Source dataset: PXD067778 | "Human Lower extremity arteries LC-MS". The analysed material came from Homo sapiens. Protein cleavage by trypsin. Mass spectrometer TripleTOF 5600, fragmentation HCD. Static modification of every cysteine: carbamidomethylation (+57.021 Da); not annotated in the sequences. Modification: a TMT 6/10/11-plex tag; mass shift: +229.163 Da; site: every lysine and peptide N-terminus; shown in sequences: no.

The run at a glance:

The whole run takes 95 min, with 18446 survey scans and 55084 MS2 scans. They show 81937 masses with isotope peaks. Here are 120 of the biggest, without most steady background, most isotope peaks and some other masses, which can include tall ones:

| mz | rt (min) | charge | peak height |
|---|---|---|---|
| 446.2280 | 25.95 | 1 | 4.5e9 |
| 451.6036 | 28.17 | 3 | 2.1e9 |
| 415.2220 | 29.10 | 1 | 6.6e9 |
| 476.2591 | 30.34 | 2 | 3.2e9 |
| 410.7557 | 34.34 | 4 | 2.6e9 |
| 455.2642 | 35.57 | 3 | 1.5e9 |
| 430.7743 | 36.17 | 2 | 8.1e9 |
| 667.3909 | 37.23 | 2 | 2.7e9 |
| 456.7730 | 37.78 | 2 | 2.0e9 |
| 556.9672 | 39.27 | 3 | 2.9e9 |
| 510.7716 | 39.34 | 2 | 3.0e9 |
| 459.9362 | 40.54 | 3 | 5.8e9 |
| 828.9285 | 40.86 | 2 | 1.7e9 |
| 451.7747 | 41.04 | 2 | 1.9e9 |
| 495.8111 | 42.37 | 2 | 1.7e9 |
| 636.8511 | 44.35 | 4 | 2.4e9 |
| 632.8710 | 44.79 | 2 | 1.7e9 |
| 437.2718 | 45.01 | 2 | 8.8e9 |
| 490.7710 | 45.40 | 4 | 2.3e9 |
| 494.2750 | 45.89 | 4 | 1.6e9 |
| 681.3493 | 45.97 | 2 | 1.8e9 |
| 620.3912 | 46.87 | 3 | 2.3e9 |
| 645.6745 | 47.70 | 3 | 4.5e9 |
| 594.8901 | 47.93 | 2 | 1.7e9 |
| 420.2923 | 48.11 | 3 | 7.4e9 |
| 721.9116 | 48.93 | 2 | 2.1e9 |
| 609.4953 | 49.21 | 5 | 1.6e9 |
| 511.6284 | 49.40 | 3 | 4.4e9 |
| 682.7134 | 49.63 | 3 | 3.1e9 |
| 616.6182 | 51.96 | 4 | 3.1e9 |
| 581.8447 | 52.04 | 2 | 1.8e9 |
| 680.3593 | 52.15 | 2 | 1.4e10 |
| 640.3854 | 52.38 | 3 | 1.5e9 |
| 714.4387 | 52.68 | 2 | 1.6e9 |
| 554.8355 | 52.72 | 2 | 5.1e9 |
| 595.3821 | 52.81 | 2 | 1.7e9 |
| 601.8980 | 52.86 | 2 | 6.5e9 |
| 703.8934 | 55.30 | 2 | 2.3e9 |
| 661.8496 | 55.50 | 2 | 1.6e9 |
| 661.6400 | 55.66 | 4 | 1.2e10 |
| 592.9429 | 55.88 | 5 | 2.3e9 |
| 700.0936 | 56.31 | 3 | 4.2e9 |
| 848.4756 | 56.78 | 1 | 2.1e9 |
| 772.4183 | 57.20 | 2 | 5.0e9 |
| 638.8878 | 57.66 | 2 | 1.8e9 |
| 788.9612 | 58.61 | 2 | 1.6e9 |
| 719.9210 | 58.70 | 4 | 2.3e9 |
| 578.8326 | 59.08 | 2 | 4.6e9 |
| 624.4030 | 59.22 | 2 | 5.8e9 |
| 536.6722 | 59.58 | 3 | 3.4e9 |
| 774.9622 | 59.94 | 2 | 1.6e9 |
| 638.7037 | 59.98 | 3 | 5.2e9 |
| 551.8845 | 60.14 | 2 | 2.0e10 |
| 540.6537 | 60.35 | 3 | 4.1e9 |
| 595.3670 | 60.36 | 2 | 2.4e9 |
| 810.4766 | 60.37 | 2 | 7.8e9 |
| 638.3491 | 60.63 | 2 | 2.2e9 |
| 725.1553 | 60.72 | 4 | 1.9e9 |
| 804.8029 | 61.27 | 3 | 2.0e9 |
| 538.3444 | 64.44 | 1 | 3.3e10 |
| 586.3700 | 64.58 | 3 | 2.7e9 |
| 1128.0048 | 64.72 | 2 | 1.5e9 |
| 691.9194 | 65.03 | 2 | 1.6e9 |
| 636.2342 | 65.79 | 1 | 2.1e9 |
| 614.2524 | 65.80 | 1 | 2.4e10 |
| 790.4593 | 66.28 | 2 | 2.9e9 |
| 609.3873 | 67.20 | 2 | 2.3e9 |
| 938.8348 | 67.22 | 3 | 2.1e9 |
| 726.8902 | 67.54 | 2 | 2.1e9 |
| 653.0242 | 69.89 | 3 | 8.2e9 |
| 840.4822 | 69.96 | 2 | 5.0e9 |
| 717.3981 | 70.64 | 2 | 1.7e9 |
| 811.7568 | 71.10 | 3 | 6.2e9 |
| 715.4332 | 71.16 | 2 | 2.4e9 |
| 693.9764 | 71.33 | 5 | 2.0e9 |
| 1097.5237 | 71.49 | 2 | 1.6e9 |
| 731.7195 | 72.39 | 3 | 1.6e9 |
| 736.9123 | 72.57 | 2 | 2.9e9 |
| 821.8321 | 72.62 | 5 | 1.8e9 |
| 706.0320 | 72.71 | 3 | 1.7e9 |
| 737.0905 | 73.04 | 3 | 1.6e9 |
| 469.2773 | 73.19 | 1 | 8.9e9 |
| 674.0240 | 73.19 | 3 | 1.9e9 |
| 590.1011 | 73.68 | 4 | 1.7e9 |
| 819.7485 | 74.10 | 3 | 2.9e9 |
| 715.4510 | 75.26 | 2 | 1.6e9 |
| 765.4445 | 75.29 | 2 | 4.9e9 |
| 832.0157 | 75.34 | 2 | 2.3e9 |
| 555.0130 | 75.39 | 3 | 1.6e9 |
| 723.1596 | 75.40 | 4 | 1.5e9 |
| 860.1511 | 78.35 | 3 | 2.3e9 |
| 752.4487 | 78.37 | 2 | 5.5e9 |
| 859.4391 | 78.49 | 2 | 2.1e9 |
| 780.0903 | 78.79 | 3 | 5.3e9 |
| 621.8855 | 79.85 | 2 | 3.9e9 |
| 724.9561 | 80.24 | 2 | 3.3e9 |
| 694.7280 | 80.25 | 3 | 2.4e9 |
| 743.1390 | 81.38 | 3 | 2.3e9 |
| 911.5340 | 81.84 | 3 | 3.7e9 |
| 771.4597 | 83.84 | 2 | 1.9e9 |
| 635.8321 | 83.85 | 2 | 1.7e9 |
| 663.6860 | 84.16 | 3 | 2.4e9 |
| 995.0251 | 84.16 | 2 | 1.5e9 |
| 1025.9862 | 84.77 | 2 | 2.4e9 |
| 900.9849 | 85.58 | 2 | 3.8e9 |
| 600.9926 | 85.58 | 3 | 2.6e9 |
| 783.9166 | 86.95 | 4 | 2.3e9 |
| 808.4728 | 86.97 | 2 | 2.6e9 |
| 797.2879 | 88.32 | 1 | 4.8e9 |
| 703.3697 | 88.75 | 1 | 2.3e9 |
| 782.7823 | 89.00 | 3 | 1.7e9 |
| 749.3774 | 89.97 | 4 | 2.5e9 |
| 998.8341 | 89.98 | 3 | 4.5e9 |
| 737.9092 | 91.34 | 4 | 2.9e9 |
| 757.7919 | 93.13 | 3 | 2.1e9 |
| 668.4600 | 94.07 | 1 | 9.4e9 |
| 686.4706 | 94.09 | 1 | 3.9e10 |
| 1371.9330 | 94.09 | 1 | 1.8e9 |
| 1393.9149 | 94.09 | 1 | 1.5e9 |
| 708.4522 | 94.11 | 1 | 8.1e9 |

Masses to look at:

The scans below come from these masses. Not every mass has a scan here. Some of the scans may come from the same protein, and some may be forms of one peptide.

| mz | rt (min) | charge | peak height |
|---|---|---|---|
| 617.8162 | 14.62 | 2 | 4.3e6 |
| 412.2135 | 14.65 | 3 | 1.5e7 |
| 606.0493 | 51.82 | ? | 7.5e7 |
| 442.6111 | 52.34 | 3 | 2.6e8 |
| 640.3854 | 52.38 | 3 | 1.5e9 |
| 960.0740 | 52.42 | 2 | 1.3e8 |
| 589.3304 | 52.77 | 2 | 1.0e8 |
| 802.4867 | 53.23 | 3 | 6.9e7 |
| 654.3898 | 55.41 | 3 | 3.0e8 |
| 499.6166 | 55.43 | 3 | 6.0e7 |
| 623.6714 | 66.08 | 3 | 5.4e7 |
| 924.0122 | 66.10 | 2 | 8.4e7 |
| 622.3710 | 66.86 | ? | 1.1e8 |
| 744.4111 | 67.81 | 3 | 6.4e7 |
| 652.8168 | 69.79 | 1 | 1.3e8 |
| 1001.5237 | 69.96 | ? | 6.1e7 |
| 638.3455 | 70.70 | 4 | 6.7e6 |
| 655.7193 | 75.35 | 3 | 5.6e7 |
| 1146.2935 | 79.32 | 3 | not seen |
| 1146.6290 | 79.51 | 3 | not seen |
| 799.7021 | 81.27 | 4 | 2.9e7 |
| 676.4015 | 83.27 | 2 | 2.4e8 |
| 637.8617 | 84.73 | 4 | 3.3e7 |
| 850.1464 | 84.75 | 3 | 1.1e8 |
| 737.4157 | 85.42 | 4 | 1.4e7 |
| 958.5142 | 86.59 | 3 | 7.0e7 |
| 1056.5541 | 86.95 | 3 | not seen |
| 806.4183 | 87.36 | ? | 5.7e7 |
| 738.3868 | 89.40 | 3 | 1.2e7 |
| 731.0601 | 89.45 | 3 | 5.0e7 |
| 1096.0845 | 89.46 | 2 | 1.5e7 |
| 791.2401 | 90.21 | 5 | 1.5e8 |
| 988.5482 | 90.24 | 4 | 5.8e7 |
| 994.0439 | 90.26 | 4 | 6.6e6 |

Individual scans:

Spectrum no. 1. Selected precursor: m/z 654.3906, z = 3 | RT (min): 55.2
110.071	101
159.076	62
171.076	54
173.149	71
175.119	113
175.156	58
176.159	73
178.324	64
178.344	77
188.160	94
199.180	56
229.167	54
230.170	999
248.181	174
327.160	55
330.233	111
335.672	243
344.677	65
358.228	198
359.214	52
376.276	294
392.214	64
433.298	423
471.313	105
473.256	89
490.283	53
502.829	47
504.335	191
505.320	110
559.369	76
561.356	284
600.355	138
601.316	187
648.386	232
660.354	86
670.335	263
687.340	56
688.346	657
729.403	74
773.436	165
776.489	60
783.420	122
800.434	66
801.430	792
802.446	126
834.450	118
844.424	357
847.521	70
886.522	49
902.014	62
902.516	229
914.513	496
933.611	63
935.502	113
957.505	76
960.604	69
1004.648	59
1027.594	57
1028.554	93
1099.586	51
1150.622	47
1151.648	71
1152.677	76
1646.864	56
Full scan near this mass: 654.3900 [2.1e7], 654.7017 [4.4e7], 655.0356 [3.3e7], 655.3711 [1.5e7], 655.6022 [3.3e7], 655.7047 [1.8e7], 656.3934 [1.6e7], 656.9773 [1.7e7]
Peak labels:
y1 +K: 376.276
y2 +E: 505.320
y4 +AK: 933.611
y5 +A: 1004.648
y5^2+: 502.829
y6^2+ +I: 559.369
b1 +Q: 358.228
b2 +L: 471.313
b3 +E: 600.355
b4 +E: 729.403
b5 +D: 844.424
b6 +I: 957.505
b7 +A: 1028.554
b8 +A: 1099.586
a1: 330.233
precursor-18^3+: 648.386
whole tag: 230.170
Ranking:
  QLEEDIAAKEK (prob. 99%)
Source protein: Isoform 6 of Tropomyosin alpha-1 chain (TPM1, P09493-6)

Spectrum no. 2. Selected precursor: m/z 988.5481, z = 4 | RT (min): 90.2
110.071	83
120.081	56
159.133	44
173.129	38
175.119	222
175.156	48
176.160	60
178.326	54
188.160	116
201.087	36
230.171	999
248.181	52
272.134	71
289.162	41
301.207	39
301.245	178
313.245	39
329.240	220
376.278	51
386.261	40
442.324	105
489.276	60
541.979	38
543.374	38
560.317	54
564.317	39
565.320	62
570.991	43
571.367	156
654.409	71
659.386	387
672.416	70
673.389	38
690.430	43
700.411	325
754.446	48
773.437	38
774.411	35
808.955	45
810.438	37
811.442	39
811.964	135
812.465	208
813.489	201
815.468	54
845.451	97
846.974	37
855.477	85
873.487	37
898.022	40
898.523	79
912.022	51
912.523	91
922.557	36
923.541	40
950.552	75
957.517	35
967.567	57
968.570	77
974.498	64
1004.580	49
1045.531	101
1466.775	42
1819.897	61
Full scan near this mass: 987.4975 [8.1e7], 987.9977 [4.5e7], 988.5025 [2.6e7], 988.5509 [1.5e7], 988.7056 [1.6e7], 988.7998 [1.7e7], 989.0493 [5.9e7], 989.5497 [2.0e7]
Peak labels:
y1 +R: 175.119
y2 +N: 289.162
y4 +SL: 489.276
y5 +A: 560.317
y6 +V: 659.386
y7 +D: 774.411
y8 +A: 845.451
y9 +E: 974.498
y10 +A: 1045.531
b1 +V: 329.240
b2 +L: 442.324
b3 +E: 571.367
b4 +E: 700.411
b5 +L: 813.489
b6 +H: 950.552
b7^2+ +K: 654.409
b9^2+ +AE: 754.446
b10^2+ +D: 811.964
b11^2+ +S: 855.477
b12^2+ +L: 912.022
b13^2+ +L: 968.570
y2-17: 272.134
b11-17^2+: 846.974
a1: 301.245
a3: 543.374
a4: 672.416
a6: 922.557
int(AE): 201.087
immonium H: 110.071
whole tag: 230.171
b10^2+ isotope: 812.465
b12^2+ isotope: 912.523
Ranking:
  VLEELHKAEDSLLAAEEAAAKAEADVASLNR (prob. 99%)
Source protein: Isoform 6 of Tropomyosin alpha-1 chain (TPM1, P09493-6)

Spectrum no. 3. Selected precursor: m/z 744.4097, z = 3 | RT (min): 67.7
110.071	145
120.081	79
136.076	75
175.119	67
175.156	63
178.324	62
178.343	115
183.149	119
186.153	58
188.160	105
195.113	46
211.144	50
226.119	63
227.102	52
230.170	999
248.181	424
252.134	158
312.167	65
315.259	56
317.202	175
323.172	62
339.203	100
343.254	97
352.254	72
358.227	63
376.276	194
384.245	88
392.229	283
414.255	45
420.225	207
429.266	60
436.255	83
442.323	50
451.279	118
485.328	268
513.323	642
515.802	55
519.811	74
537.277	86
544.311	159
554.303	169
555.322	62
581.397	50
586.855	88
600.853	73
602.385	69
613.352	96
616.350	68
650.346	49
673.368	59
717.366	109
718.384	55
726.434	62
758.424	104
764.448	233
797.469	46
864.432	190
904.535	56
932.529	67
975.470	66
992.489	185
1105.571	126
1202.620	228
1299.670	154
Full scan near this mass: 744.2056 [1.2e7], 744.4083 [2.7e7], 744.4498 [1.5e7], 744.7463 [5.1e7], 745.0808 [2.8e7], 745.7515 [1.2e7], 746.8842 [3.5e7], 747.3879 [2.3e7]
Peak labels:
y1 +R: 175.119
y5: 554.303
y6 +Y: 717.366
y7 +F: 864.432
y8 +Q: 992.489
y9 +L: 1105.571
y10 +P: 1202.620
y11 +P: 1299.670
y11^2+: 650.346
b1 +S: 317.202
b2 +P: 414.255
b3 +V: 513.323
b6 +PPG: 764.448
b8 +PA: 932.529
y3-17: 312.167
y5-17: 537.277
y8-17: 975.470
a3: 485.328
int(GPA): 226.119
int(PPG): 252.134
int(PGPA): 323.172
int(PLQ): 339.203
int(PPGPA): 420.225
int(PPLQ): 436.255
immonium F: 120.081
immonium Y: 136.076
whole tag: 230.170
Ranking:
  SPVPPGPAPPLQFYPQGPR (prob. 99%)
Source protein: Amine oxidase [copper-containing] 3 (AOC3, Q16853)

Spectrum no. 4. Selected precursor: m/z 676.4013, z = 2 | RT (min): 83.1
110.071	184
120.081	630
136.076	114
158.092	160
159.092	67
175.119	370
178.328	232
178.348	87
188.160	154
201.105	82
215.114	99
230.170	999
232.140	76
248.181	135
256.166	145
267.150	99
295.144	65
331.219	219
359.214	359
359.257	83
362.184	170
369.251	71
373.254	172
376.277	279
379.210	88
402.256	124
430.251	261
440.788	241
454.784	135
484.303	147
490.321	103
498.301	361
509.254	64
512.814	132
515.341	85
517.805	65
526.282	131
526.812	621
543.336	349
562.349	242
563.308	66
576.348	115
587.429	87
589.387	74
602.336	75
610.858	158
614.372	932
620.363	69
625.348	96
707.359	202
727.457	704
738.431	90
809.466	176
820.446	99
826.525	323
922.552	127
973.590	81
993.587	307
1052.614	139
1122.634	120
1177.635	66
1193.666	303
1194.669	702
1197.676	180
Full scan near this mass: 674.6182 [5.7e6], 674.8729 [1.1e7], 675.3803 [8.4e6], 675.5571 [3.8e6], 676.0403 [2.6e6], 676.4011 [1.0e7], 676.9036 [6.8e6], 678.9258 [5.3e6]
Peak labels:
y1 +R: 175.119
y2 +G: 232.140
y3 +F: 379.210
y4 +F: 526.282
y5 +V: 625.348
y6 +I: 738.431
y7 +A: 809.466
y8 +L: 922.552
y9 +A: 993.587
b1 +E: 359.214
b2 +A: 430.251
b3 +L: 543.336
b4 +A: 614.372
b5 +I: 727.457
b6 +V: 826.525
b7 +F: 973.590
y1-17: 158.092
y2-17: 215.114
y3-17: 362.184
y4-17: 509.254
a1: 331.219
a2: 402.256
a3: 515.341
int(ALA): 256.166
int(FF-28): 267.150
int(FF): 295.144
int(ALAI): 369.251
immonium F: 120.081
whole tag: 230.170
Ranking:
  EALAIVFFGR (prob. 99%)
Source protein: Amine oxidase [copper-containing] 3 (AOC3, Q16853)

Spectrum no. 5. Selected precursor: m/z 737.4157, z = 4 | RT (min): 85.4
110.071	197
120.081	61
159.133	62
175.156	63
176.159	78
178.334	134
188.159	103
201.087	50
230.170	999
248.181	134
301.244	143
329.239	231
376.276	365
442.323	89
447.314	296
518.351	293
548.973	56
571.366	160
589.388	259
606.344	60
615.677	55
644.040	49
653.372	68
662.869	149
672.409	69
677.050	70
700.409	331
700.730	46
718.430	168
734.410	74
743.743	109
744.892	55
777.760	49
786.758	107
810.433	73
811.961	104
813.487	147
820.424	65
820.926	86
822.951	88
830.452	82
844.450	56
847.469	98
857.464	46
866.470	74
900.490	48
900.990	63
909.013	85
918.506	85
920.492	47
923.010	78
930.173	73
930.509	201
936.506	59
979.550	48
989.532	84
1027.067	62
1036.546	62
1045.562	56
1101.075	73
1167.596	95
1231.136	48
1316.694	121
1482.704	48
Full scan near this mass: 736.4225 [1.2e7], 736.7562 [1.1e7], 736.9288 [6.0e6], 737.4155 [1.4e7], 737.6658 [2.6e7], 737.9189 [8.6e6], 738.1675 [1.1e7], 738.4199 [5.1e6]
Relative to scan 2, this peptide measures about 1004.53 Da lighter. The peaks in common include scan 2's b1, b2, b3, b4 and b5.
Peak labels:
y1 +K: 376.276
y2 +A: 447.314
y3 +A: 518.351
y4 +A: 589.388
y5 +E: 718.430
y6 +E: 847.469
y7 +A: 918.506
y14^2+: 820.424
b1 +V: 329.239
b2 +L: 442.323
b3 +E: 571.366
b4 +E: 700.409
b5 +L: 813.487
b10^2+: 822.951
b10^3+: 548.973
b11^2+ +S: 866.470
b12^2+ +L: 923.010
b12^3+: 615.677
b13^2+ +L: 979.550
b13^3+: 653.372
b14^3+ +A: 677.050
b15^3+ +A: 700.730
b16^3+ +E: 743.743
b17^3+ +E: 786.758
b18^3+ +A: 810.433
y6-17: 830.452
b11-18^2+: 857.464
a1: 301.244
a4: 672.409
int(AE): 201.087
immonium H: 110.071
whole tag: 230.170
y14^2+ isotope: 820.926
Ranking:
  VLEELHKAEDSLLAAEEAAAK + a sodium ion in place of a proton (+21.982 Da) (site open) (prob. 90%)
Source protein: Isoform 6 of Tropomyosin alpha-1 chain (TPM1, P09493-6)

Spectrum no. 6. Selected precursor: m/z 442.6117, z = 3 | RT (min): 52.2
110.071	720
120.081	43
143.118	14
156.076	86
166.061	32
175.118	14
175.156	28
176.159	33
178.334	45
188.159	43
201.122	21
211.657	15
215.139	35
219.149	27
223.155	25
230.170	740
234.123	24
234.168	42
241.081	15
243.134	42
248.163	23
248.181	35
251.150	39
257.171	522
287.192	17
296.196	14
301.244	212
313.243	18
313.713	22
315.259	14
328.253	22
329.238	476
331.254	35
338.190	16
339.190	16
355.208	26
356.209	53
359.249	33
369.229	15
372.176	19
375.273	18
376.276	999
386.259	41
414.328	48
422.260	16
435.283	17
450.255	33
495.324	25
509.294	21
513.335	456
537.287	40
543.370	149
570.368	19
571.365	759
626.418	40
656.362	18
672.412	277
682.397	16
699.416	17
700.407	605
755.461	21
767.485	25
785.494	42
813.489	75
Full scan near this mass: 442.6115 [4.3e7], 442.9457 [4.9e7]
Compared with scan 2, the neutral mass is about 2625.35 Da lighter. Recurring here: that scan's b1, b3, b4 and b5.
Peak labels:
y1 +K: 376.276
y2 +H: 513.335
y2^2+: 257.171
y3 +L: 626.418
y3^2+: 313.713
y4 +E: 755.461
b1 +V: 329.238
b3 +LE: 571.365
b4 +E: 700.407
b5 +L: 813.489
y1-17: 359.249
y2-18: 495.324
y4-18^2+: 369.229
b4-18: 682.397
a1: 301.244
a2: 414.328
a3: 543.370
a4: 672.412
a5: 785.494
int(LE-28): 215.139
int(LH-28): 223.155
int(LE): 243.134
int(LH): 251.150
int(LEE): 372.176
immonium H: 110.071
whole tag: 230.170
Ranking:
  VLEELHK (prob. 99%)
Source protein: Isoform 6 of Tropomyosin alpha-1 chain (TPM1, P09493-6)

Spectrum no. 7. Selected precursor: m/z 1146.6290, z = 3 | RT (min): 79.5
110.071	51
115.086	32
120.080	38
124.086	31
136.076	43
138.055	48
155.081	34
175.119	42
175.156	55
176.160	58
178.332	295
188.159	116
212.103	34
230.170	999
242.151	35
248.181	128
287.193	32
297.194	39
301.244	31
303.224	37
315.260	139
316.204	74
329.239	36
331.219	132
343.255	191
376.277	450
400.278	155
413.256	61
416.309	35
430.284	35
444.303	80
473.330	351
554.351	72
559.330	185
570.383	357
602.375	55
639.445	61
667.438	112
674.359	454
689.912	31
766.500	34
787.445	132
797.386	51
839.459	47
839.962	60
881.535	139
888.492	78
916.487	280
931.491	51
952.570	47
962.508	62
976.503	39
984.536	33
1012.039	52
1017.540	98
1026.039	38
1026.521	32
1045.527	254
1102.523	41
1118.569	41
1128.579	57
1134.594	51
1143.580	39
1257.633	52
Peak labels:
y1 +K: 376.277
y2 +P: 473.330
y3 +P: 570.383
b1 +L: 343.255
b2 +G: 400.278
b4 +PG: 554.351
b5 +L: 667.438
b6 +V: 766.500
b7 +D: 881.535
b8 +A: 952.570
b12^2+: 689.912
b15^2+ +PSD: 839.459
b17^2+ +NC: 976.503
b18^2+ +V: 1026.039
a1: 315.260
a5: 639.445
int(GPG): 212.103
immonium F: 120.080
whole tag: 230.170
b15^2+ isotope: 839.962
Ranking:
  LGPGLVDAAQARPSDNCVFSVELQLPPK isolated at M+1 (prob. 90%)
  LGPGLVDAAQARPSDN(+0.98)CVFSVELQLPPK (prob. 5%)
Source protein: Amine oxidase [copper-containing] 3 (AOC3, Q16853)

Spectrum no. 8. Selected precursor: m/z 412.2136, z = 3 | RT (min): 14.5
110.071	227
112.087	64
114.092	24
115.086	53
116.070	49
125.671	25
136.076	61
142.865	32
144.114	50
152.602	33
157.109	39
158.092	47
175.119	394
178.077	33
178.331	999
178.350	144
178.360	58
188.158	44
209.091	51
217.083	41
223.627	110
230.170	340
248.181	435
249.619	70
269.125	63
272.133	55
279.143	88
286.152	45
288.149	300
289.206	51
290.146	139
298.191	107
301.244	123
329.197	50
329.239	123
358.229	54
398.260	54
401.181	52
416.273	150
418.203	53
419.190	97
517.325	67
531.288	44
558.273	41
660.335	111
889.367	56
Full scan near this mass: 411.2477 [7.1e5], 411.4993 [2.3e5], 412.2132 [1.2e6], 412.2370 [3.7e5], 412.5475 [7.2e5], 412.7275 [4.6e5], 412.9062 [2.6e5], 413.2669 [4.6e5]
Peak labels:
y1 +R: 175.119
y2 +D: 290.146
y3^2+ +R: 223.627
y4^2+ +E: 288.149
b1 +V: 329.239
b2 +S: 416.273
b4 +ED: 660.335
y1-18: 157.109
y1-17: 158.092
y2-18: 272.133
y4-18^2+: 279.143
y6-18^2+: 401.181
y7-17: 889.367
b2-18: 398.260
a1: 301.244
immonium R-17: 112.087
whole tag: 230.170
Ranking:
  VSEDERDR (prob. 99%)
Source protein: Isoform 6 of Tropomyosin alpha-1 chain (TPM1, P09493-6)

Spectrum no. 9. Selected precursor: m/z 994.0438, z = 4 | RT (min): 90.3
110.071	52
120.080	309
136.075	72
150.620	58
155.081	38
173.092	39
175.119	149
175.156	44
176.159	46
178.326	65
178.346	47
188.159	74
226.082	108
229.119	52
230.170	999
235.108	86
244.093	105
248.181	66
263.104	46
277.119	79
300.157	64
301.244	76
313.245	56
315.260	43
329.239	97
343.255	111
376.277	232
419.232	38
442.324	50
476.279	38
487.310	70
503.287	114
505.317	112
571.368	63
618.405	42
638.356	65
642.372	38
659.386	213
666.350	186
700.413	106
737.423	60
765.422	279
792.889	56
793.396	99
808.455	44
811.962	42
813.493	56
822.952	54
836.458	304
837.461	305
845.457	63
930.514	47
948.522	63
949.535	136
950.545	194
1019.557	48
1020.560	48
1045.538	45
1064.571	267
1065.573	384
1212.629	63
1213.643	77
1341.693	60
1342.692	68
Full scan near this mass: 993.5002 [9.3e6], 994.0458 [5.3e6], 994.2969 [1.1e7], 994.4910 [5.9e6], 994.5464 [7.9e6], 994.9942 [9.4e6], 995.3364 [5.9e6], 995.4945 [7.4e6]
Peak labels:
y1 +R: 175.119
y6: 659.386
y8 +AD: 845.457
y10 +AE: 1045.538
y12^2+ +AK: 737.423
y14^2+ +AA: 808.455
b1 +V: 329.239
b2 +L: 442.324
b3 +E: 571.368
b4 +E: 700.413
b5 +L: 813.493
b6 +H: 950.545
b10^2+: 811.962
a1: 301.244
immonium H: 110.071
whole tag: 230.170
Ranking:
  VLEELHKAEDSLLAAEEAAAKAEADVASLNR, carrying a sodium ion in place of a proton (+21.982 Da) at an undetermined site (prob. 40%)
  anything else (prob. 60%)
Source protein: Isoform 6 of Tropomyosin alpha-1 chain (TPM1, P09493-6), if the peptide is right

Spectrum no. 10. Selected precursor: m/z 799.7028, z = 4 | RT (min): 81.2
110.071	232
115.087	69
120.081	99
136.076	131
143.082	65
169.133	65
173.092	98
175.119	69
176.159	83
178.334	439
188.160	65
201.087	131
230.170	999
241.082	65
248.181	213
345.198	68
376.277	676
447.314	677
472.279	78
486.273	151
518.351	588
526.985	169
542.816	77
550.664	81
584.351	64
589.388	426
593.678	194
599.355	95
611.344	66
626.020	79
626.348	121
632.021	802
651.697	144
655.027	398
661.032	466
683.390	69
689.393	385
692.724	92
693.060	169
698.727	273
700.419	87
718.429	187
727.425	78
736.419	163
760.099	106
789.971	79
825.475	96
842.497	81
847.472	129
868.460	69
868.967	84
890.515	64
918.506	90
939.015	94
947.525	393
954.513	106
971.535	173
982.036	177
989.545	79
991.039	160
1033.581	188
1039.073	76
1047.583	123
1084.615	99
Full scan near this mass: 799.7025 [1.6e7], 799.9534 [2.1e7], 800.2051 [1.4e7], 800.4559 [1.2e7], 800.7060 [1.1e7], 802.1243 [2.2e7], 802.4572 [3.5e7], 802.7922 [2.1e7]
Relative to scan 5, the neutral mass is about 249.15 Da heavier. Recurring here: scan 5's y1, y2, y3, y4, y5, y6 and y7. Shifted by that mass, divided by the ion's charge: scan 5's b10^2+ to 947.525 (b12^2+ here), b10^3+ to 632.021 (b12^3+ here), b11^2+ to 991.039 (b13^2+ here), b12^2+ to 1047.583 (b14^2+ here), b12^3+ to 698.727 (b14^3+ here).
Peak labels:
y1 +K: 376.277
y2 +A: 447.314
y3 +A: 518.351
y4 +A: 589.388
y5 +E: 718.429
y6 +E: 847.472
y7 +A: 918.506
y8 +A: 989.545
b1 +D: 345.198
b5: 842.497
b6 +E: 971.535
b6^2+: 486.273
b7 +L: 1084.615
b7^2+: 542.816
b8^2+ +H: 611.344
b9^2+ +K: 789.971
b9^3+: 526.985
b10^3+ +A: 550.664
b11^3+ +E: 593.678
b12^2+ +D: 947.525
b12^3+: 632.021
b13^2+ +S: 991.039
b13^3+: 661.032
b14^2+ +L: 1047.583
b14^3+: 698.727
b15^3+ +L: 736.419
b16^3+ +A: 760.099
y5-18: 700.419
y10-18^2+: 599.355
b6-17: 954.513
b12-17^2+: 939.015
b13-18^2+: 982.036
b14-17^2+: 1039.073
int(AA-28): 115.087
int(AA): 143.082
int(AE-28): 173.092
int(AE): 201.087
immonium H: 110.071
whole tag: 230.170
Ranking:
  DRVLEELHKAEDSLLAAEEAAAK (prob. 99%)
Source protein: Isoform 6 of Tropomyosin alpha-1 chain (TPM1, P09493-6)

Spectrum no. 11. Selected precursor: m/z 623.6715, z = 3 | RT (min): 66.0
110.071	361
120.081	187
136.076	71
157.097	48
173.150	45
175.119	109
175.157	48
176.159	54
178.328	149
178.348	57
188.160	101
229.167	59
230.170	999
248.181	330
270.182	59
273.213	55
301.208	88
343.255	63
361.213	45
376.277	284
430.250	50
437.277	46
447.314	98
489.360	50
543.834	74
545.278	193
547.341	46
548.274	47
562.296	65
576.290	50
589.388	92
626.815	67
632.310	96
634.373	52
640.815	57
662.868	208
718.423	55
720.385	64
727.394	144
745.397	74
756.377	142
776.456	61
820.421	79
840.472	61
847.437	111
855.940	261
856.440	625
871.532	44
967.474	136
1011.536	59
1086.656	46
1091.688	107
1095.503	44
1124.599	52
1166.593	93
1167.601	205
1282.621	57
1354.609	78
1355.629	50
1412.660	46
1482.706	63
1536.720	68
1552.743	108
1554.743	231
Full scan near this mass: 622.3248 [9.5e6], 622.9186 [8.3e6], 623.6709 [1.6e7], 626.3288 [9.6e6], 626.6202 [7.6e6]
Compared with scan 5, this peptide measures about 1077.64 Da lighter. Recurring here: that scan's y1, y2, y4 and y5.
Peak labels:
y1 +K: 376.277
y2 +A: 447.314
y4 +AA: 589.388
y5 +E: 718.423
y8 +AAE(+21.98): 1011.536
y11^2+ +SLL: 662.868
y12^2+ +D: 720.385
b1 +A: 301.208
b2 +E: 430.250
b3 +D: 545.278
b4 +S: 632.310
b5 +L: 745.397
b6-18: 840.472
a1: 273.213
whole tag: 230.170
Ranking:
  AEDSLLAAEEAAAK with a sodium ion in place of a proton (+21.982 Da) (unlocalised) (prob. 90%)
Source protein: Isoform 6 of Tropomyosin alpha-1 chain (TPM1, P09493-6)

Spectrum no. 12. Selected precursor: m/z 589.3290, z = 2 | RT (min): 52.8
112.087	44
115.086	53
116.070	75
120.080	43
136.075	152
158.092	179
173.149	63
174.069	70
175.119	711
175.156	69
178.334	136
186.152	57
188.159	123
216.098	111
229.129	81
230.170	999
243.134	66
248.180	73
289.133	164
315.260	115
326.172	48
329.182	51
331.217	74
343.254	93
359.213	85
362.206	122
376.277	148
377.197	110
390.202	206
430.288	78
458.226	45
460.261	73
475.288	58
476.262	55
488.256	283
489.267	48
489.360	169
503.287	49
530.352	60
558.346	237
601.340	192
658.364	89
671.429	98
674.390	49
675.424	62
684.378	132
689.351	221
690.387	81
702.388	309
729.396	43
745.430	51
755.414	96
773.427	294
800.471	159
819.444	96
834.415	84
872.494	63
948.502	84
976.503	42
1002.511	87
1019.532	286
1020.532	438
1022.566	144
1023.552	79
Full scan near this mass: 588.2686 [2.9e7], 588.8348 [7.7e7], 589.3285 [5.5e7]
Peak labels:
y1 +R: 175.119
y4 +AVM: 476.262
y7 +ELT: 819.444
b1 +E: 359.213
b2 +E: 488.256
b3 +L: 601.340
b4 +T: 702.388
b5 +A: 773.427
b6 +V: 872.494
y1-17: 158.092
y2-17: 289.133
b4-18: 684.378
b5-18: 755.414
a1: 331.217
a2: 460.261
a4: 674.390
a5: 745.430
immonium R-17: 112.087
whole tag: 230.170
Ranking:
  EELTAVMR (prob. 99%)
Source protein: Amine oxidase [copper-containing] 3 (AOC3, Q16853) (or a close relative)
Further peaks fit a co-eluting peptide: ISQLEMAR, charge 2, m/z 588.84; its peaks: y3 377.197, b2 430.288, b3 558.346, b4 671.429, b5 800.471, y7 834.415

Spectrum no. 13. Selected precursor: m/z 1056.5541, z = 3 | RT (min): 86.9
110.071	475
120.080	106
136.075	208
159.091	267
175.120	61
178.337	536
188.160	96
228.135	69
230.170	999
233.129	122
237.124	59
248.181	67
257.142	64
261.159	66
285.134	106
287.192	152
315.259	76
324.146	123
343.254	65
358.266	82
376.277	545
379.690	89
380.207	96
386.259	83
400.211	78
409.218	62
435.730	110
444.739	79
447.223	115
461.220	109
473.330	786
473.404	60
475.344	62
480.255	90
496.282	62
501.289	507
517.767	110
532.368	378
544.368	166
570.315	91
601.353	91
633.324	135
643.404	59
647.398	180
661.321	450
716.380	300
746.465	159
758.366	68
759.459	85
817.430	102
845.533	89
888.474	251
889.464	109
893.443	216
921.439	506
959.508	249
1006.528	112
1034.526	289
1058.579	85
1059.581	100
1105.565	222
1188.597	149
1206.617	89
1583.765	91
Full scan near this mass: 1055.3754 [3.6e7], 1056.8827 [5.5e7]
Peak labels:
y1 +K: 376.277
y2 +P: 473.330
y3 +A: 544.368
y5 +SQ: 759.459
b1 +G: 287.192
b2 +V: 386.259
b3 +D: 501.289
b4 +C: 661.321
b5 +P: 758.366
b6 +Y: 921.439
b7 +L: 1034.526
b8 +A: 1105.565
b9 +T: 1206.617
b12 +YVD: 1583.765
b9-18: 1188.597
a2: 358.266
a4: 633.324
a6: 893.443
a7: 1006.528
int(HF-28): 257.142
int(FL): 261.159
int(HF): 285.134
int(WH): 324.146
immonium H: 110.071
immonium F: 120.080
immonium Y: 136.075
immonium W: 159.091
whole tag: 230.170
Ranking:
  GVDCPYLATYVDWHFLLESQAPK (prob. 90%)
Source protein: Amine oxidase [copper-containing] 3 (AOC3, Q16853)

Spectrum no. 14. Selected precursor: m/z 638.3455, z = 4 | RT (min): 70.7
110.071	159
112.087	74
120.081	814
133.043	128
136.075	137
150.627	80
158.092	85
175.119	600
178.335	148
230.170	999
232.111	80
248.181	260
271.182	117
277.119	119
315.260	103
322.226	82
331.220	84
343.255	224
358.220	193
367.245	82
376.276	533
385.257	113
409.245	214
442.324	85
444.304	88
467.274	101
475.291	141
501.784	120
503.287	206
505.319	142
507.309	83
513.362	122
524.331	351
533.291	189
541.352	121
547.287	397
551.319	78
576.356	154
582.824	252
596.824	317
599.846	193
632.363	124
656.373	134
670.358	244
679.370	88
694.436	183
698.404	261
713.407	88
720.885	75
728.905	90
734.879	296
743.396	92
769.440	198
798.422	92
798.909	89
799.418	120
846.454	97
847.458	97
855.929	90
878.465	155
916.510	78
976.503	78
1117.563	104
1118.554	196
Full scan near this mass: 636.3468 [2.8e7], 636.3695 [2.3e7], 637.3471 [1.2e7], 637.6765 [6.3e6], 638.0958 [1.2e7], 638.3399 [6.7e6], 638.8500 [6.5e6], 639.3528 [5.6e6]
Peak labels:
y1 +R: 175.119
y4 +PLR: 541.352
y4^2+: 271.182
y11^2+: 679.370
y12^2+ +V: 728.905
b1 +T: 331.220
b2 +I: 444.304
b4^2+ +RD: 358.220
b6^2+ +AF: 467.274
b7^2+ +C: 547.287
b8^2+ +V: 596.824
b9^2+ +F: 670.358
b10^2+ +E: 734.879
b11^2+ +Q: 798.909
b12^2+ +N: 855.929
y1-17: 158.092
y4-17: 524.331
y6-17: 694.436
b4-17: 698.404
b5-17: 769.440
b6-17: 916.510
int(FE): 277.119
int(PLR): 367.245
immonium R-17: 112.087
immonium F: 120.081
immonium C(cam): 133.043
whole tag: 230.170
Ranking:
  TIRDAFCVFEQNQGLPLRR isolated at M+1 (prob. 99%)
Source protein: Amine oxidase [copper-containing] 3 (AOC3, Q16853)

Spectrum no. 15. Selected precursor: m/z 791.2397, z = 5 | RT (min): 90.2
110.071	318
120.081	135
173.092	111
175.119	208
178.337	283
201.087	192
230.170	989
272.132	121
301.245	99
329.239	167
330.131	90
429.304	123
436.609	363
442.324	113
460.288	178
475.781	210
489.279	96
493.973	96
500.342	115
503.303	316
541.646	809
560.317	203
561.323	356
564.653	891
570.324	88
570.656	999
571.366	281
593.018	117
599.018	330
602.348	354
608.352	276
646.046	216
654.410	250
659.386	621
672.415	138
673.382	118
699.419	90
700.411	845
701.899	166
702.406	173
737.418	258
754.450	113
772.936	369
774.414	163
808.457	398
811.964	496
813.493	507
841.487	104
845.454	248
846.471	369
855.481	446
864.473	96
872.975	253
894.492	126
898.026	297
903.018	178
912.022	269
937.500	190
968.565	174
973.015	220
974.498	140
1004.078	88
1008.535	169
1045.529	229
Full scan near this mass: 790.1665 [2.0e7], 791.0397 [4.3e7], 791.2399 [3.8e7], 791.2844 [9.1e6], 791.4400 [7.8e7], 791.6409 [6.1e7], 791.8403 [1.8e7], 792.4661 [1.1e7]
Peak labels:
y1 +R: 175.119
y4 +SLN: 489.279
y5 +A: 560.317
y6 +V: 659.386
y7 +D: 774.414
y8 +A: 845.454
y9 +E: 974.498
y10 +A: 1045.529
y11^2+ +K: 701.899
y12^2+ +A: 737.418
y13^2+ +A: 772.936
y14^2+ +A: 808.457
y15^2+ +E: 872.975
y16^2+ +E: 937.500
y17^2+ +A: 973.015
y18^2+ +A: 1008.535
b1 +V: 329.239
b2 +L: 442.324
b3 +E: 571.366
b4 +E: 700.411
b5 +L: 813.493
b6^2+ +H: 475.781
b7^2+ +K: 654.410
b7^3+: 436.609
b8^3+ +A: 460.288
b9^2+ +E: 754.450
b9^3+: 503.303
b10^2+ +D: 811.964
b10^3+: 541.646
b11^2+ +S: 855.481
b11^3+: 570.656
b12^2+ +L: 912.022
b12^3+: 608.352
b13^2+ +L: 968.565
b13^3+: 646.046
b14^2+ +A: 1004.078
b11-18^2+: 846.471
b12-18^2+: 903.018
a1: 301.245
a4: 672.415
int(AE-28): 173.092
int(AE): 201.087
int(AEE): 330.131
int(KA): 429.304
int(AAK): 500.342
immonium H: 110.071
whole tag: 230.170
y5 isotope: 561.323
y11^2+ isotope: 702.406
Ranking:
  VLEELHKAEDSLLAAEEAAAKAEADVASLNR isolated at M+1 (prob. 99%)
Source protein: Isoform 6 of Tropomyosin alpha-1 chain (TPM1, P09493-6)

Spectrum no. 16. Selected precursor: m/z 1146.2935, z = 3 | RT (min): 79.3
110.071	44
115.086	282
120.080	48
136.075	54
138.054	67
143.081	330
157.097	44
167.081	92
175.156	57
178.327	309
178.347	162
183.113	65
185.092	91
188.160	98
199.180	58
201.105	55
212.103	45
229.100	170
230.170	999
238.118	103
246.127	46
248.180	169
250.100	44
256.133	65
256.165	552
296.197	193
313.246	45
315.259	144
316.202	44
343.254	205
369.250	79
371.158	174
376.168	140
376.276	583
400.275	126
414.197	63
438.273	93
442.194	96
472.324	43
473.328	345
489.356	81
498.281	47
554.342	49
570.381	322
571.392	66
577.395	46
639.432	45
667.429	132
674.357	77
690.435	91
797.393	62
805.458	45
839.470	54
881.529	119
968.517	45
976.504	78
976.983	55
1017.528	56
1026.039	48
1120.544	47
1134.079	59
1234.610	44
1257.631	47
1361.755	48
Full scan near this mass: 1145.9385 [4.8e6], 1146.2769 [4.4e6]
Peak labels:
y1 +K: 376.276
y2 +P: 473.328
y3 +P: 570.381
b1 +L: 343.254
b2 +G: 400.275
b4 +PG: 554.342
b5 +L: 667.429
b7 +VD: 881.529
b15^2+: 839.470
b17^2+ +NC: 976.504
b18^2+ +V: 1026.039
b12-17: 1361.755
b18-17^2+: 1017.528
b20-18^2+: 1134.079
a1: 315.259
int(GPG): 212.103
immonium F: 120.080
whole tag: 230.170
Ranking:
  LGPGLVDAAQARPSDNCVFSVELQLPPK (prob. 90%)
Source protein: Amine oxidase [copper-containing] 3 (AOC3, Q16853)

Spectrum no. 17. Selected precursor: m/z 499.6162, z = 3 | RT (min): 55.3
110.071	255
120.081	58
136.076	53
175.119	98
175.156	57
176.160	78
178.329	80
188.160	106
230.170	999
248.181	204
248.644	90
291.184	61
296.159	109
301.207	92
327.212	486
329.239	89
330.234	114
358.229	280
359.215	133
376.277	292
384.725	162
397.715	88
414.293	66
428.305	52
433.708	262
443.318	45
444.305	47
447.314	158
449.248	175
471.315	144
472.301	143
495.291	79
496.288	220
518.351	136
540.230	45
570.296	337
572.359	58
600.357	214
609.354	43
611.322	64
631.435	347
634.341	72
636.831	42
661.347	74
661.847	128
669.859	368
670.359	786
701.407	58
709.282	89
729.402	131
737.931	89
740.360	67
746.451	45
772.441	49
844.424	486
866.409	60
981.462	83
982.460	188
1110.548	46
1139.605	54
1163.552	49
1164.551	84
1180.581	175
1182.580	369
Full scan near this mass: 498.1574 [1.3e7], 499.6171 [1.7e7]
Compared with scan 1, this peptide measures about 464.32 Da lighter. The peaks in common include scan 1's b1, b2, b3, b4 and y1.
Peak labels:
y1 +K: 376.277
y2 +A: 447.314
y3 +A: 518.351
y4 +I: 631.435
y5^2+ +D(+21.98): 384.725
y6^2+ +E: 449.248
y8 +LE: 1139.605
b1 +Q: 358.229
b2 +L: 471.315
b3 +E: 600.357
b4 +E: 729.402
b5 +D(+21.98): 866.409
a1: 330.234
a2: 443.318
a3: 572.359
a4: 701.407
whole tag: 230.170
Ranking:
  QLEEDIAAK plus a sodium ion in place of a proton (+21.982 Da), site not determined (prob. 90%)
Source protein: Isoform 6 of Tropomyosin alpha-1 chain (TPM1, P09493-6)

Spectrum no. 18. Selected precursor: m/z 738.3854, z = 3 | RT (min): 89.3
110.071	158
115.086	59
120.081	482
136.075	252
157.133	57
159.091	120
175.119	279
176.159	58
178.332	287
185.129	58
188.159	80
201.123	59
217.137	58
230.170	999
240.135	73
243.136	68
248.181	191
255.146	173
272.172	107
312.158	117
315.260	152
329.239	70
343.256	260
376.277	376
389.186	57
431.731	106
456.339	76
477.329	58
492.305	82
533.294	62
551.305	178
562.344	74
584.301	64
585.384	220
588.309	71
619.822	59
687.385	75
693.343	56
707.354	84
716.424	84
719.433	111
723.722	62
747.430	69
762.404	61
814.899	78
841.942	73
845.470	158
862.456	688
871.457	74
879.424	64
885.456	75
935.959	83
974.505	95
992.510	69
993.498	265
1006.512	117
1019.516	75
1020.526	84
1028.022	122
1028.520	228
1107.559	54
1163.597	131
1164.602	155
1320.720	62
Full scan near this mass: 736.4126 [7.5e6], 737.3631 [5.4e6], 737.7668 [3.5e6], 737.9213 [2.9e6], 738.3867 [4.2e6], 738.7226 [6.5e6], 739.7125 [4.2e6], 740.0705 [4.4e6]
Peak labels:
y1 +R: 175.119
y2 +P: 272.172
y6: 588.309
y7 +V: 687.385
y15^2+: 814.899
y16^2+ +E: 879.424
y17^2+ +L: 935.959
b1 +L: 343.256
b2 +L: 456.339
b3 +E: 585.384
b4 +M: 716.424
b5 +E: 845.470
y2-17: 255.146
a1: 315.260
immonium F: 120.081
whole tag: 230.170
Ranking:
  LLEMEEQAAFLVGSATPR with a sodium ion in place of a proton (+21.982 Da) (unlocalised) (prob. 90%)
Source protein: Amine oxidase [copper-containing] 3 (AOC3, Q16853)

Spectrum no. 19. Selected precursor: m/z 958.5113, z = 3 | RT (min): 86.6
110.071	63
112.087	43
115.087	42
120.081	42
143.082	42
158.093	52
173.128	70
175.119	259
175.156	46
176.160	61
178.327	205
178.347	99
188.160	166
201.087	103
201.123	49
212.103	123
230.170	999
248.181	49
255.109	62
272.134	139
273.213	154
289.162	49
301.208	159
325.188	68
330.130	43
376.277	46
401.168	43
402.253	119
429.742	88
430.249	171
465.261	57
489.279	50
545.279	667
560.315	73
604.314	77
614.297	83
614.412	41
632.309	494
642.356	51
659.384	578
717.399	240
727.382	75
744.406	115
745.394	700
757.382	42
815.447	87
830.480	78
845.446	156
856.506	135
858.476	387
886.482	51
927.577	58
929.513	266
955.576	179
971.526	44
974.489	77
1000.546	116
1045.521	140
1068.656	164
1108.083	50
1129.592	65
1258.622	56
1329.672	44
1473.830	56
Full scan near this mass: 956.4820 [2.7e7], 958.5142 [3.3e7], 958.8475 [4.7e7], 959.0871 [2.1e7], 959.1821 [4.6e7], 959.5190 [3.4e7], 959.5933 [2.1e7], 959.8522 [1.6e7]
Against scan 2, the neutral mass is about 1077.65 Da lighter. Recurring here: that scan's y1, y2, y4, y5, y6, y8, y9 and y10.
Peak labels:
y1 +R: 175.119
y2 +N: 289.162
y4 +SL: 489.279
y5 +A: 560.315
y6 +V: 659.384
y8 +AD: 845.446
y9 +E: 974.489
y10 +A: 1045.521
y12 +AK: 1473.830
b1 +A: 301.208
b2 +E: 430.249
b3 +D: 545.279
b4 +S: 632.309
b5 +L: 745.394
b6 +L: 858.476
b7 +A: 929.513
b8 +A: 1000.546
b9 +E: 1129.592
b10 +E: 1258.622
b11 +A: 1329.672
b18^2+: 1108.083
y1-17: 158.093
y2-17: 272.134
y6-17: 642.356
y7-17: 757.382
b4-18: 614.297
b5-18: 727.382
a1: 273.213
a4: 604.314
a5: 717.399
a6: 830.480
int(AA-28): 115.087
int(AA): 143.082
int(SL-28): 173.128
int(AE): 201.087
int(SL): 201.123
int(AEE): 330.130
int(AAEE): 401.168
immonium R-17: 112.087
whole tag: 230.170
Ranking:
  AEDSLLAAEEAAAKAEADVASLNR (prob. 99%)
Source protein: Isoform 6 of Tropomyosin alpha-1 chain (TPM1, P09493-6)

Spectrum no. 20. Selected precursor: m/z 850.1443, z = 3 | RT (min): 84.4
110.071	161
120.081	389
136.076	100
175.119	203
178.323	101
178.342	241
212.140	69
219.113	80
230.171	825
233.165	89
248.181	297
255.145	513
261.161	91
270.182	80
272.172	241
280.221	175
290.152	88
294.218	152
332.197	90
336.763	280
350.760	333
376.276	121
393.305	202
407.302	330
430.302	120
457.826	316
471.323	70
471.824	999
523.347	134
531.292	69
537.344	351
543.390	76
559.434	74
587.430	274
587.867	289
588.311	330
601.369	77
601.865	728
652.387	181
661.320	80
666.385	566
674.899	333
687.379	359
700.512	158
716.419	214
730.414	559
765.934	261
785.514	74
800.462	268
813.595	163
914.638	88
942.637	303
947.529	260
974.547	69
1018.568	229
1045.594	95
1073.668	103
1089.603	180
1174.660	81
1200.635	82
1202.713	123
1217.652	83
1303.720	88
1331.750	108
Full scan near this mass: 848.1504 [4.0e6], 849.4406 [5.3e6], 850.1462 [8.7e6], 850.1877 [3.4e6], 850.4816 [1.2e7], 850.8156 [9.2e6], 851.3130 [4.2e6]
Relative to scan 18, the neutral mass is about 335.28 Da heavier. Shared peaks include scan 18's y1, y2, y6 and y7.
Peak labels:
y1 +R: 175.119
y2 +P: 272.172
y5 +SAT: 531.292
y6 +G: 588.311
y7 +V: 687.379
y8 +L: 800.462
y9 +F: 947.529
y10 +A: 1018.568
y11 +A: 1089.603
y12 +Q: 1217.652
b1 +K: 587.430
b1^2+: 294.218
b2 +L: 700.512
b2^2+: 350.760
b3 +L: 813.595
b3^2+: 407.302
b4 +E: 942.637
b4^2+: 471.824
b5 +M: 1073.668
b5^2+: 537.344
b6 +E: 1202.713
b6^2+: 601.865
b7^2+ +E: 666.385
b8^2+ +Q: 730.414
b9^2+ +A: 765.934
y2-17: 255.145
y12-17: 1200.635
a1: 559.434
int(AF): 219.113
int(FL-28): 233.165
int(FL): 261.161
int(LVG): 270.182
int(AAF): 290.152
int(AFL): 332.197
immonium F: 120.081
whole tag: 230.171
Ranking:
  KLLEMEEQAAFLVGSATPR (prob. 99%)
Source protein: Amine oxidase [copper-containing] 3 (AOC3, Q16853)

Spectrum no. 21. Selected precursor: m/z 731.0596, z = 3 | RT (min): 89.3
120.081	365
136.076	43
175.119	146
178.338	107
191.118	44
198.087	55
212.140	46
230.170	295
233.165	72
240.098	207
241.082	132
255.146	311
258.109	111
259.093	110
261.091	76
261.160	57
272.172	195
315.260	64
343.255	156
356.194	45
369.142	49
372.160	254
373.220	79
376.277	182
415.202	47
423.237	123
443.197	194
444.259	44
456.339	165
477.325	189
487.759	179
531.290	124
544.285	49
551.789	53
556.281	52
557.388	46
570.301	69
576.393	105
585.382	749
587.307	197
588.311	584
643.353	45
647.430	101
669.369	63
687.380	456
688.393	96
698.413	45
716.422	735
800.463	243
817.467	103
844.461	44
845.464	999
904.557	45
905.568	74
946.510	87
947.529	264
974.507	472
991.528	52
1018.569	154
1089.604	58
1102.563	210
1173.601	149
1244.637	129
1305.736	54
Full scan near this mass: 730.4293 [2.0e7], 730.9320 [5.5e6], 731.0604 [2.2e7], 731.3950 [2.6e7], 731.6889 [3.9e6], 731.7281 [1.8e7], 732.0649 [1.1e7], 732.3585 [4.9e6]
Compared with scan 18, this peptide measures about 21.98 Da lighter. Shared peaks include that scan's b2, b3, b4, b5, y1, y2, y6 and y7.
Peak labels:
y1 +R: 175.119
y2 +P: 272.172
y3 +T: 373.220
y4 +A: 444.259
y5 +S: 531.290
y6 +G: 588.311
y7 +V: 687.380
y8 +L: 800.463
y9 +F: 947.529
y10 +A: 1018.569
y11 +A: 1089.604
b1 +L: 343.255
b2 +L: 456.339
b3 +E: 585.382
b4 +M: 716.422
b5 +E: 845.464
b6 +E: 974.507
b7 +Q: 1102.563
b8 +A: 1173.601
b9 +A: 1244.637
y2-17: 255.146
y3-17: 356.194
y6-18: 570.301
y7-18: 669.369
b4-18: 698.413
a1: 315.260
a3: 557.388
a5: 817.467
a6: 946.510
int(FL-28): 233.165
int(EQ-18): 240.098
int(EE-18): 241.082
int(EQ): 258.109
int(EE): 259.093
int(EM): 261.091
int(FL): 261.160
immonium F: 120.081
whole tag: 230.170
Ranking:
  LLEMEEQAAFLVGSATPR (prob. 99%)
Source protein: Amine oxidase [copper-containing] 3 (AOC3, Q16853)

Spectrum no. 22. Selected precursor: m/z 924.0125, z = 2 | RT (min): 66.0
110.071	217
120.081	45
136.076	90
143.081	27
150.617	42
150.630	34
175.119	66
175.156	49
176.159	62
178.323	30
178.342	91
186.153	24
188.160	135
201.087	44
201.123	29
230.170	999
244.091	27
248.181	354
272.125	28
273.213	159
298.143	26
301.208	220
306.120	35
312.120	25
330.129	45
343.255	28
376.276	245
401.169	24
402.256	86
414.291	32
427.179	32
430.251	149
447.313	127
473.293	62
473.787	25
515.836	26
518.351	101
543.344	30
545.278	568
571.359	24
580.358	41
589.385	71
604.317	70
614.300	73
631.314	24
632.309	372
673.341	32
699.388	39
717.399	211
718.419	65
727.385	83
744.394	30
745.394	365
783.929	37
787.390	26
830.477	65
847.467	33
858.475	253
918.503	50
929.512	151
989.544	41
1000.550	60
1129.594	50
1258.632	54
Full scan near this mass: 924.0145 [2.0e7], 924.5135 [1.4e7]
Relative to scan 11, the neutral mass is about 21.98 Da lighter. The peaks in common include that scan's b2, b3, b4, b5, y1, y2, y4 and y5. Moved by the same mass: that scan's y8 to 989.544.
Peak labels:
y1 +K: 376.276
y2 +A: 447.313
y3 +A: 518.351
y4 +A: 589.385
y5 +E: 718.419
y6 +E: 847.467
y7 +A: 918.503
y8 +A: 989.544
b1 +A: 301.208
b2 +E: 430.251
b3 +D: 545.278
b4 +S: 632.309
b5 +L: 745.394
b6 +L: 858.475
b7 +A: 929.512
b8 +A: 1000.550
b9 +E: 1129.594
b10 +E: 1258.632
b4-18: 614.300
b5-18: 727.385
a1: 273.213
a2: 402.256
a4: 604.317
a5: 717.399
a6: 830.477
int(AA): 143.081
int(AE): 201.087
int(SL): 201.123
int(AAE): 272.125
int(AEE-18): 312.120
int(AEE): 330.129
int(AAEE): 401.169
whole tag: 230.170
Ranking:
  AEDSLLAAEEAAAK (prob. 99%)
Source protein: Isoform 6 of Tropomyosin alpha-1 chain (TPM1, P09493-6)

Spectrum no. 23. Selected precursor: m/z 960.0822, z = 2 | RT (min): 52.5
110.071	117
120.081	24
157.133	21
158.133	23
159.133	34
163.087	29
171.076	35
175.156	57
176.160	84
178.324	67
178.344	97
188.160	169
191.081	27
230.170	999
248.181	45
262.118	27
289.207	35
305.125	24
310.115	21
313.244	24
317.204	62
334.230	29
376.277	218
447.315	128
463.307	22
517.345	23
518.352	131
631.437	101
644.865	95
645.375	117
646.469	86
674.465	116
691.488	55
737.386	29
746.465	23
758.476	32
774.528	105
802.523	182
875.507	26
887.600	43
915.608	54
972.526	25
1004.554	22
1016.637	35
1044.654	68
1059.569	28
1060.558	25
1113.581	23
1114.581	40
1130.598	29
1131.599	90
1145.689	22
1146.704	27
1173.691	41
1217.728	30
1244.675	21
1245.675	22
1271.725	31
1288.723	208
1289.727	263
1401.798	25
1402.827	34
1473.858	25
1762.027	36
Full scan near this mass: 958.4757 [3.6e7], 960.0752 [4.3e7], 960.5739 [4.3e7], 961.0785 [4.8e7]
Relative to scan 17, the neutral mass is about 422.32 Da heavier. Shared peaks include that scan's y1, y2, y3 and y4. Moved by the same mass: scan 17's b5 to 1288.723 (b7 here).
Peak labels:
y1 +K: 376.277
y2 +A: 447.315
y3 +A: 518.352
y4 +I: 631.437
y5 +D: 746.465
y6 +E: 875.507
y7 +E: 1004.554
b1 +S: 317.204
b2 +K: 674.465
b3 +Q: 802.523
b4 +L: 915.608
b5 +E: 1044.654
b6 +E: 1173.691
b7 +D: 1288.723
b7^2+: 644.865
b8 +I: 1401.798
a1: 289.207
a2: 646.469
a3: 774.528
whole tag: 230.170
b7 isotope: 1289.727
Ranking:
  SKQLEEDIAAK (prob. 90%)
Source protein: Isoform 6 of Tropomyosin alpha-1 chain (TPM1, P09493-6)

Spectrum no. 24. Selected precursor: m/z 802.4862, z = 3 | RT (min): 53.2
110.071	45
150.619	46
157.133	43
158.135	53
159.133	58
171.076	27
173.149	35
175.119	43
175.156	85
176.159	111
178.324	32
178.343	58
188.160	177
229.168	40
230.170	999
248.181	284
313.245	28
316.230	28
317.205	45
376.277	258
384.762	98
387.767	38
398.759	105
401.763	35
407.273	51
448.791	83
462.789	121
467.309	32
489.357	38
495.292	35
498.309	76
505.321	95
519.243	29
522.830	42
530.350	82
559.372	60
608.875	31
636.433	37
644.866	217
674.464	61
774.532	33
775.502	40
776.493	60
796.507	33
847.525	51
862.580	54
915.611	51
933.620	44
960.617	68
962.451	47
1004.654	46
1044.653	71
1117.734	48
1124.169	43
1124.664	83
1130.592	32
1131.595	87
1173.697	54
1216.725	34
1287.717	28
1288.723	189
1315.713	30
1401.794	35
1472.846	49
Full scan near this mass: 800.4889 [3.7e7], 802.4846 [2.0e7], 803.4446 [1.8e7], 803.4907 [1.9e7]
Against scan 1, this peptide measures about 444.29 Da heavier. The peaks in common include that scan's y1, y2, y4, y5 and y6^2+. Shifted by that mass: that scan's b2 to 915.611 (b4 here), b3 to 1044.653 (b5 here), b4 to 1173.697 (b6 here), b5 to 1288.723 (b7 here), b6 to 1401.794 (b8 here).
Peak labels:
y1 +K: 376.277
y2 +E: 505.321
y3 +K: 862.580
y4 +A: 933.620
y4^2+: 467.309
y5 +A: 1004.654
y6 +I: 1117.734
y6^2+: 559.372
b1 +S: 317.205
b2 +K: 674.464
b3^2+ +Q: 401.763
b4 +L: 915.611
b5 +E: 1044.653
b5^2+: 522.830
b6 +E: 1173.697
b7 +D: 1288.723
b7^2+: 644.866
b8 +I: 1401.794
b9 +A: 1472.846
a3: 774.532
whole tag: 230.170
Ranking:
  SKQLEEDIAAKEK (prob. 99%)
Source protein: Isoform 6 of Tropomyosin alpha-1 chain (TPM1, P09493-6)

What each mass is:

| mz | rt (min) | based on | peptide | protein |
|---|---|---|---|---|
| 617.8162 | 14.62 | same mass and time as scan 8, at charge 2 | VSEDERDR | TPM1 |
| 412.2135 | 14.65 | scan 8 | VSEDERDR | TPM1 |
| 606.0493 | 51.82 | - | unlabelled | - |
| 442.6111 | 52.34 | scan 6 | VLEELHK | TPM1 |
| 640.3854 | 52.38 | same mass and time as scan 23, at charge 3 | SKQLEEDIAAK | TPM1 |
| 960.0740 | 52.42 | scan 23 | SKQLEEDIAAK | TPM1 |
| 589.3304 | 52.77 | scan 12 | EELTAVMR | AOC3 (or a close relative) |
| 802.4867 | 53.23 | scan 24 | SKQLEEDIAAKEK | TPM1 |
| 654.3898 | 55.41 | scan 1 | QLEEDIAAKEK | TPM1 |
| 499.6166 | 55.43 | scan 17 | QLEEDIAAK + a sodium ion in place of a proton (+21.982 Da) (site open) | TPM1 |
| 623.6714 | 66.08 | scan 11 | AEDSLLAAEEAAAK and a sodium ion in place of a proton (+21.982 Da), position not fixed by the fragments | TPM1 |
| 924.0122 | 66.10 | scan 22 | AEDSLLAAEEAAAK | TPM1 |
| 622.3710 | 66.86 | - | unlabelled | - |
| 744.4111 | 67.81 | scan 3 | SPVPPGPAPPLQFYPQGPR | AOC3 |
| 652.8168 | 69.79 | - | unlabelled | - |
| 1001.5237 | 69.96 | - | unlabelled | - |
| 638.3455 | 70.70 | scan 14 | TIRDAFCVFEQNQGLPLRR isolated at M+1 | AOC3 |
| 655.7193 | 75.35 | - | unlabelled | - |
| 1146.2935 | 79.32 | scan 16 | LGPGLVDAAQARPSDNCVFSVELQLPPK | AOC3 |
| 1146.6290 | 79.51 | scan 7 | LGPGLVDAAQARPSDNCVFSVELQLPPK isolated at M+1 | AOC3 |
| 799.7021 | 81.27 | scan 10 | DRVLEELHKAEDSLLAAEEAAAK | TPM1 |
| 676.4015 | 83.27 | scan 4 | EALAIVFFGR | AOC3 |
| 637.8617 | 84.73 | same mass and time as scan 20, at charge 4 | KLLEMEEQAAFLVGSATPR | AOC3 |
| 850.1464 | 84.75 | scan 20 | KLLEMEEQAAFLVGSATPR | AOC3 |
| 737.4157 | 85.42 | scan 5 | VLEELHKAEDSLLAAEEAAAK with a sodium ion in place of a proton (+21.982 Da); the site is not settled | TPM1 |
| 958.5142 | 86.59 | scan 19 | AEDSLLAAEEAAAKAEADVASLNR | TPM1 |
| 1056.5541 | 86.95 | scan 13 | GVDCPYLATYVDWHFLLESQAPK | AOC3 |
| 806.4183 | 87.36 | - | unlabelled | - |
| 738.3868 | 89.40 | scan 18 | LLEMEEQAAFLVGSATPR and a sodium ion in place of a proton (+21.982 Da), position not fixed by the fragments | AOC3 |
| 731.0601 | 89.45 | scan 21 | LLEMEEQAAFLVGSATPR | AOC3 |
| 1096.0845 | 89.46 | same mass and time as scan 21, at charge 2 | LLEMEEQAAFLVGSATPR | AOC3 |
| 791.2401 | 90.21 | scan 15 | VLEELHKAEDSLLAAEEAAAKAEADVASLNR isolated at M+1 | TPM1 |
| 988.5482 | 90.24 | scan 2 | VLEELHKAEDSLLAAEEAAAKAEADVASLNR | TPM1 |
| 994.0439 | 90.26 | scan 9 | VLEELHKAEDSLLAAEEAAAKAEADVASLNR, carrying a sodium ion in place of a proton (+21.982 Da) at an undetermined site (only a guess) | TPM1, if the peptide is right |

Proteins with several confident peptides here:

- Scans 1, 2, 5, 6, 8, 10, 11, 15, 17, 19, 22, 23 and 24: 11 peptides of Isoform 6 of Tropomyosin alpha-1 chain (TPM1, P09493-6). These scans cover residues 36-48 and 52-90 of its 284 residues. Scan 9 may belong here too.
- Scans 3, 4, 7, 12, 13, 14, 16, 18, 20 and 21: 8 peptides of Amine oxidase [copper-containing] 3 (AOC3, Q16853). These scans cover residues 66-73, 79-106, 123-132, 304-322, 401-442 and 567-585 of its 763 residues. 1 of the peptides could also come from a close relative.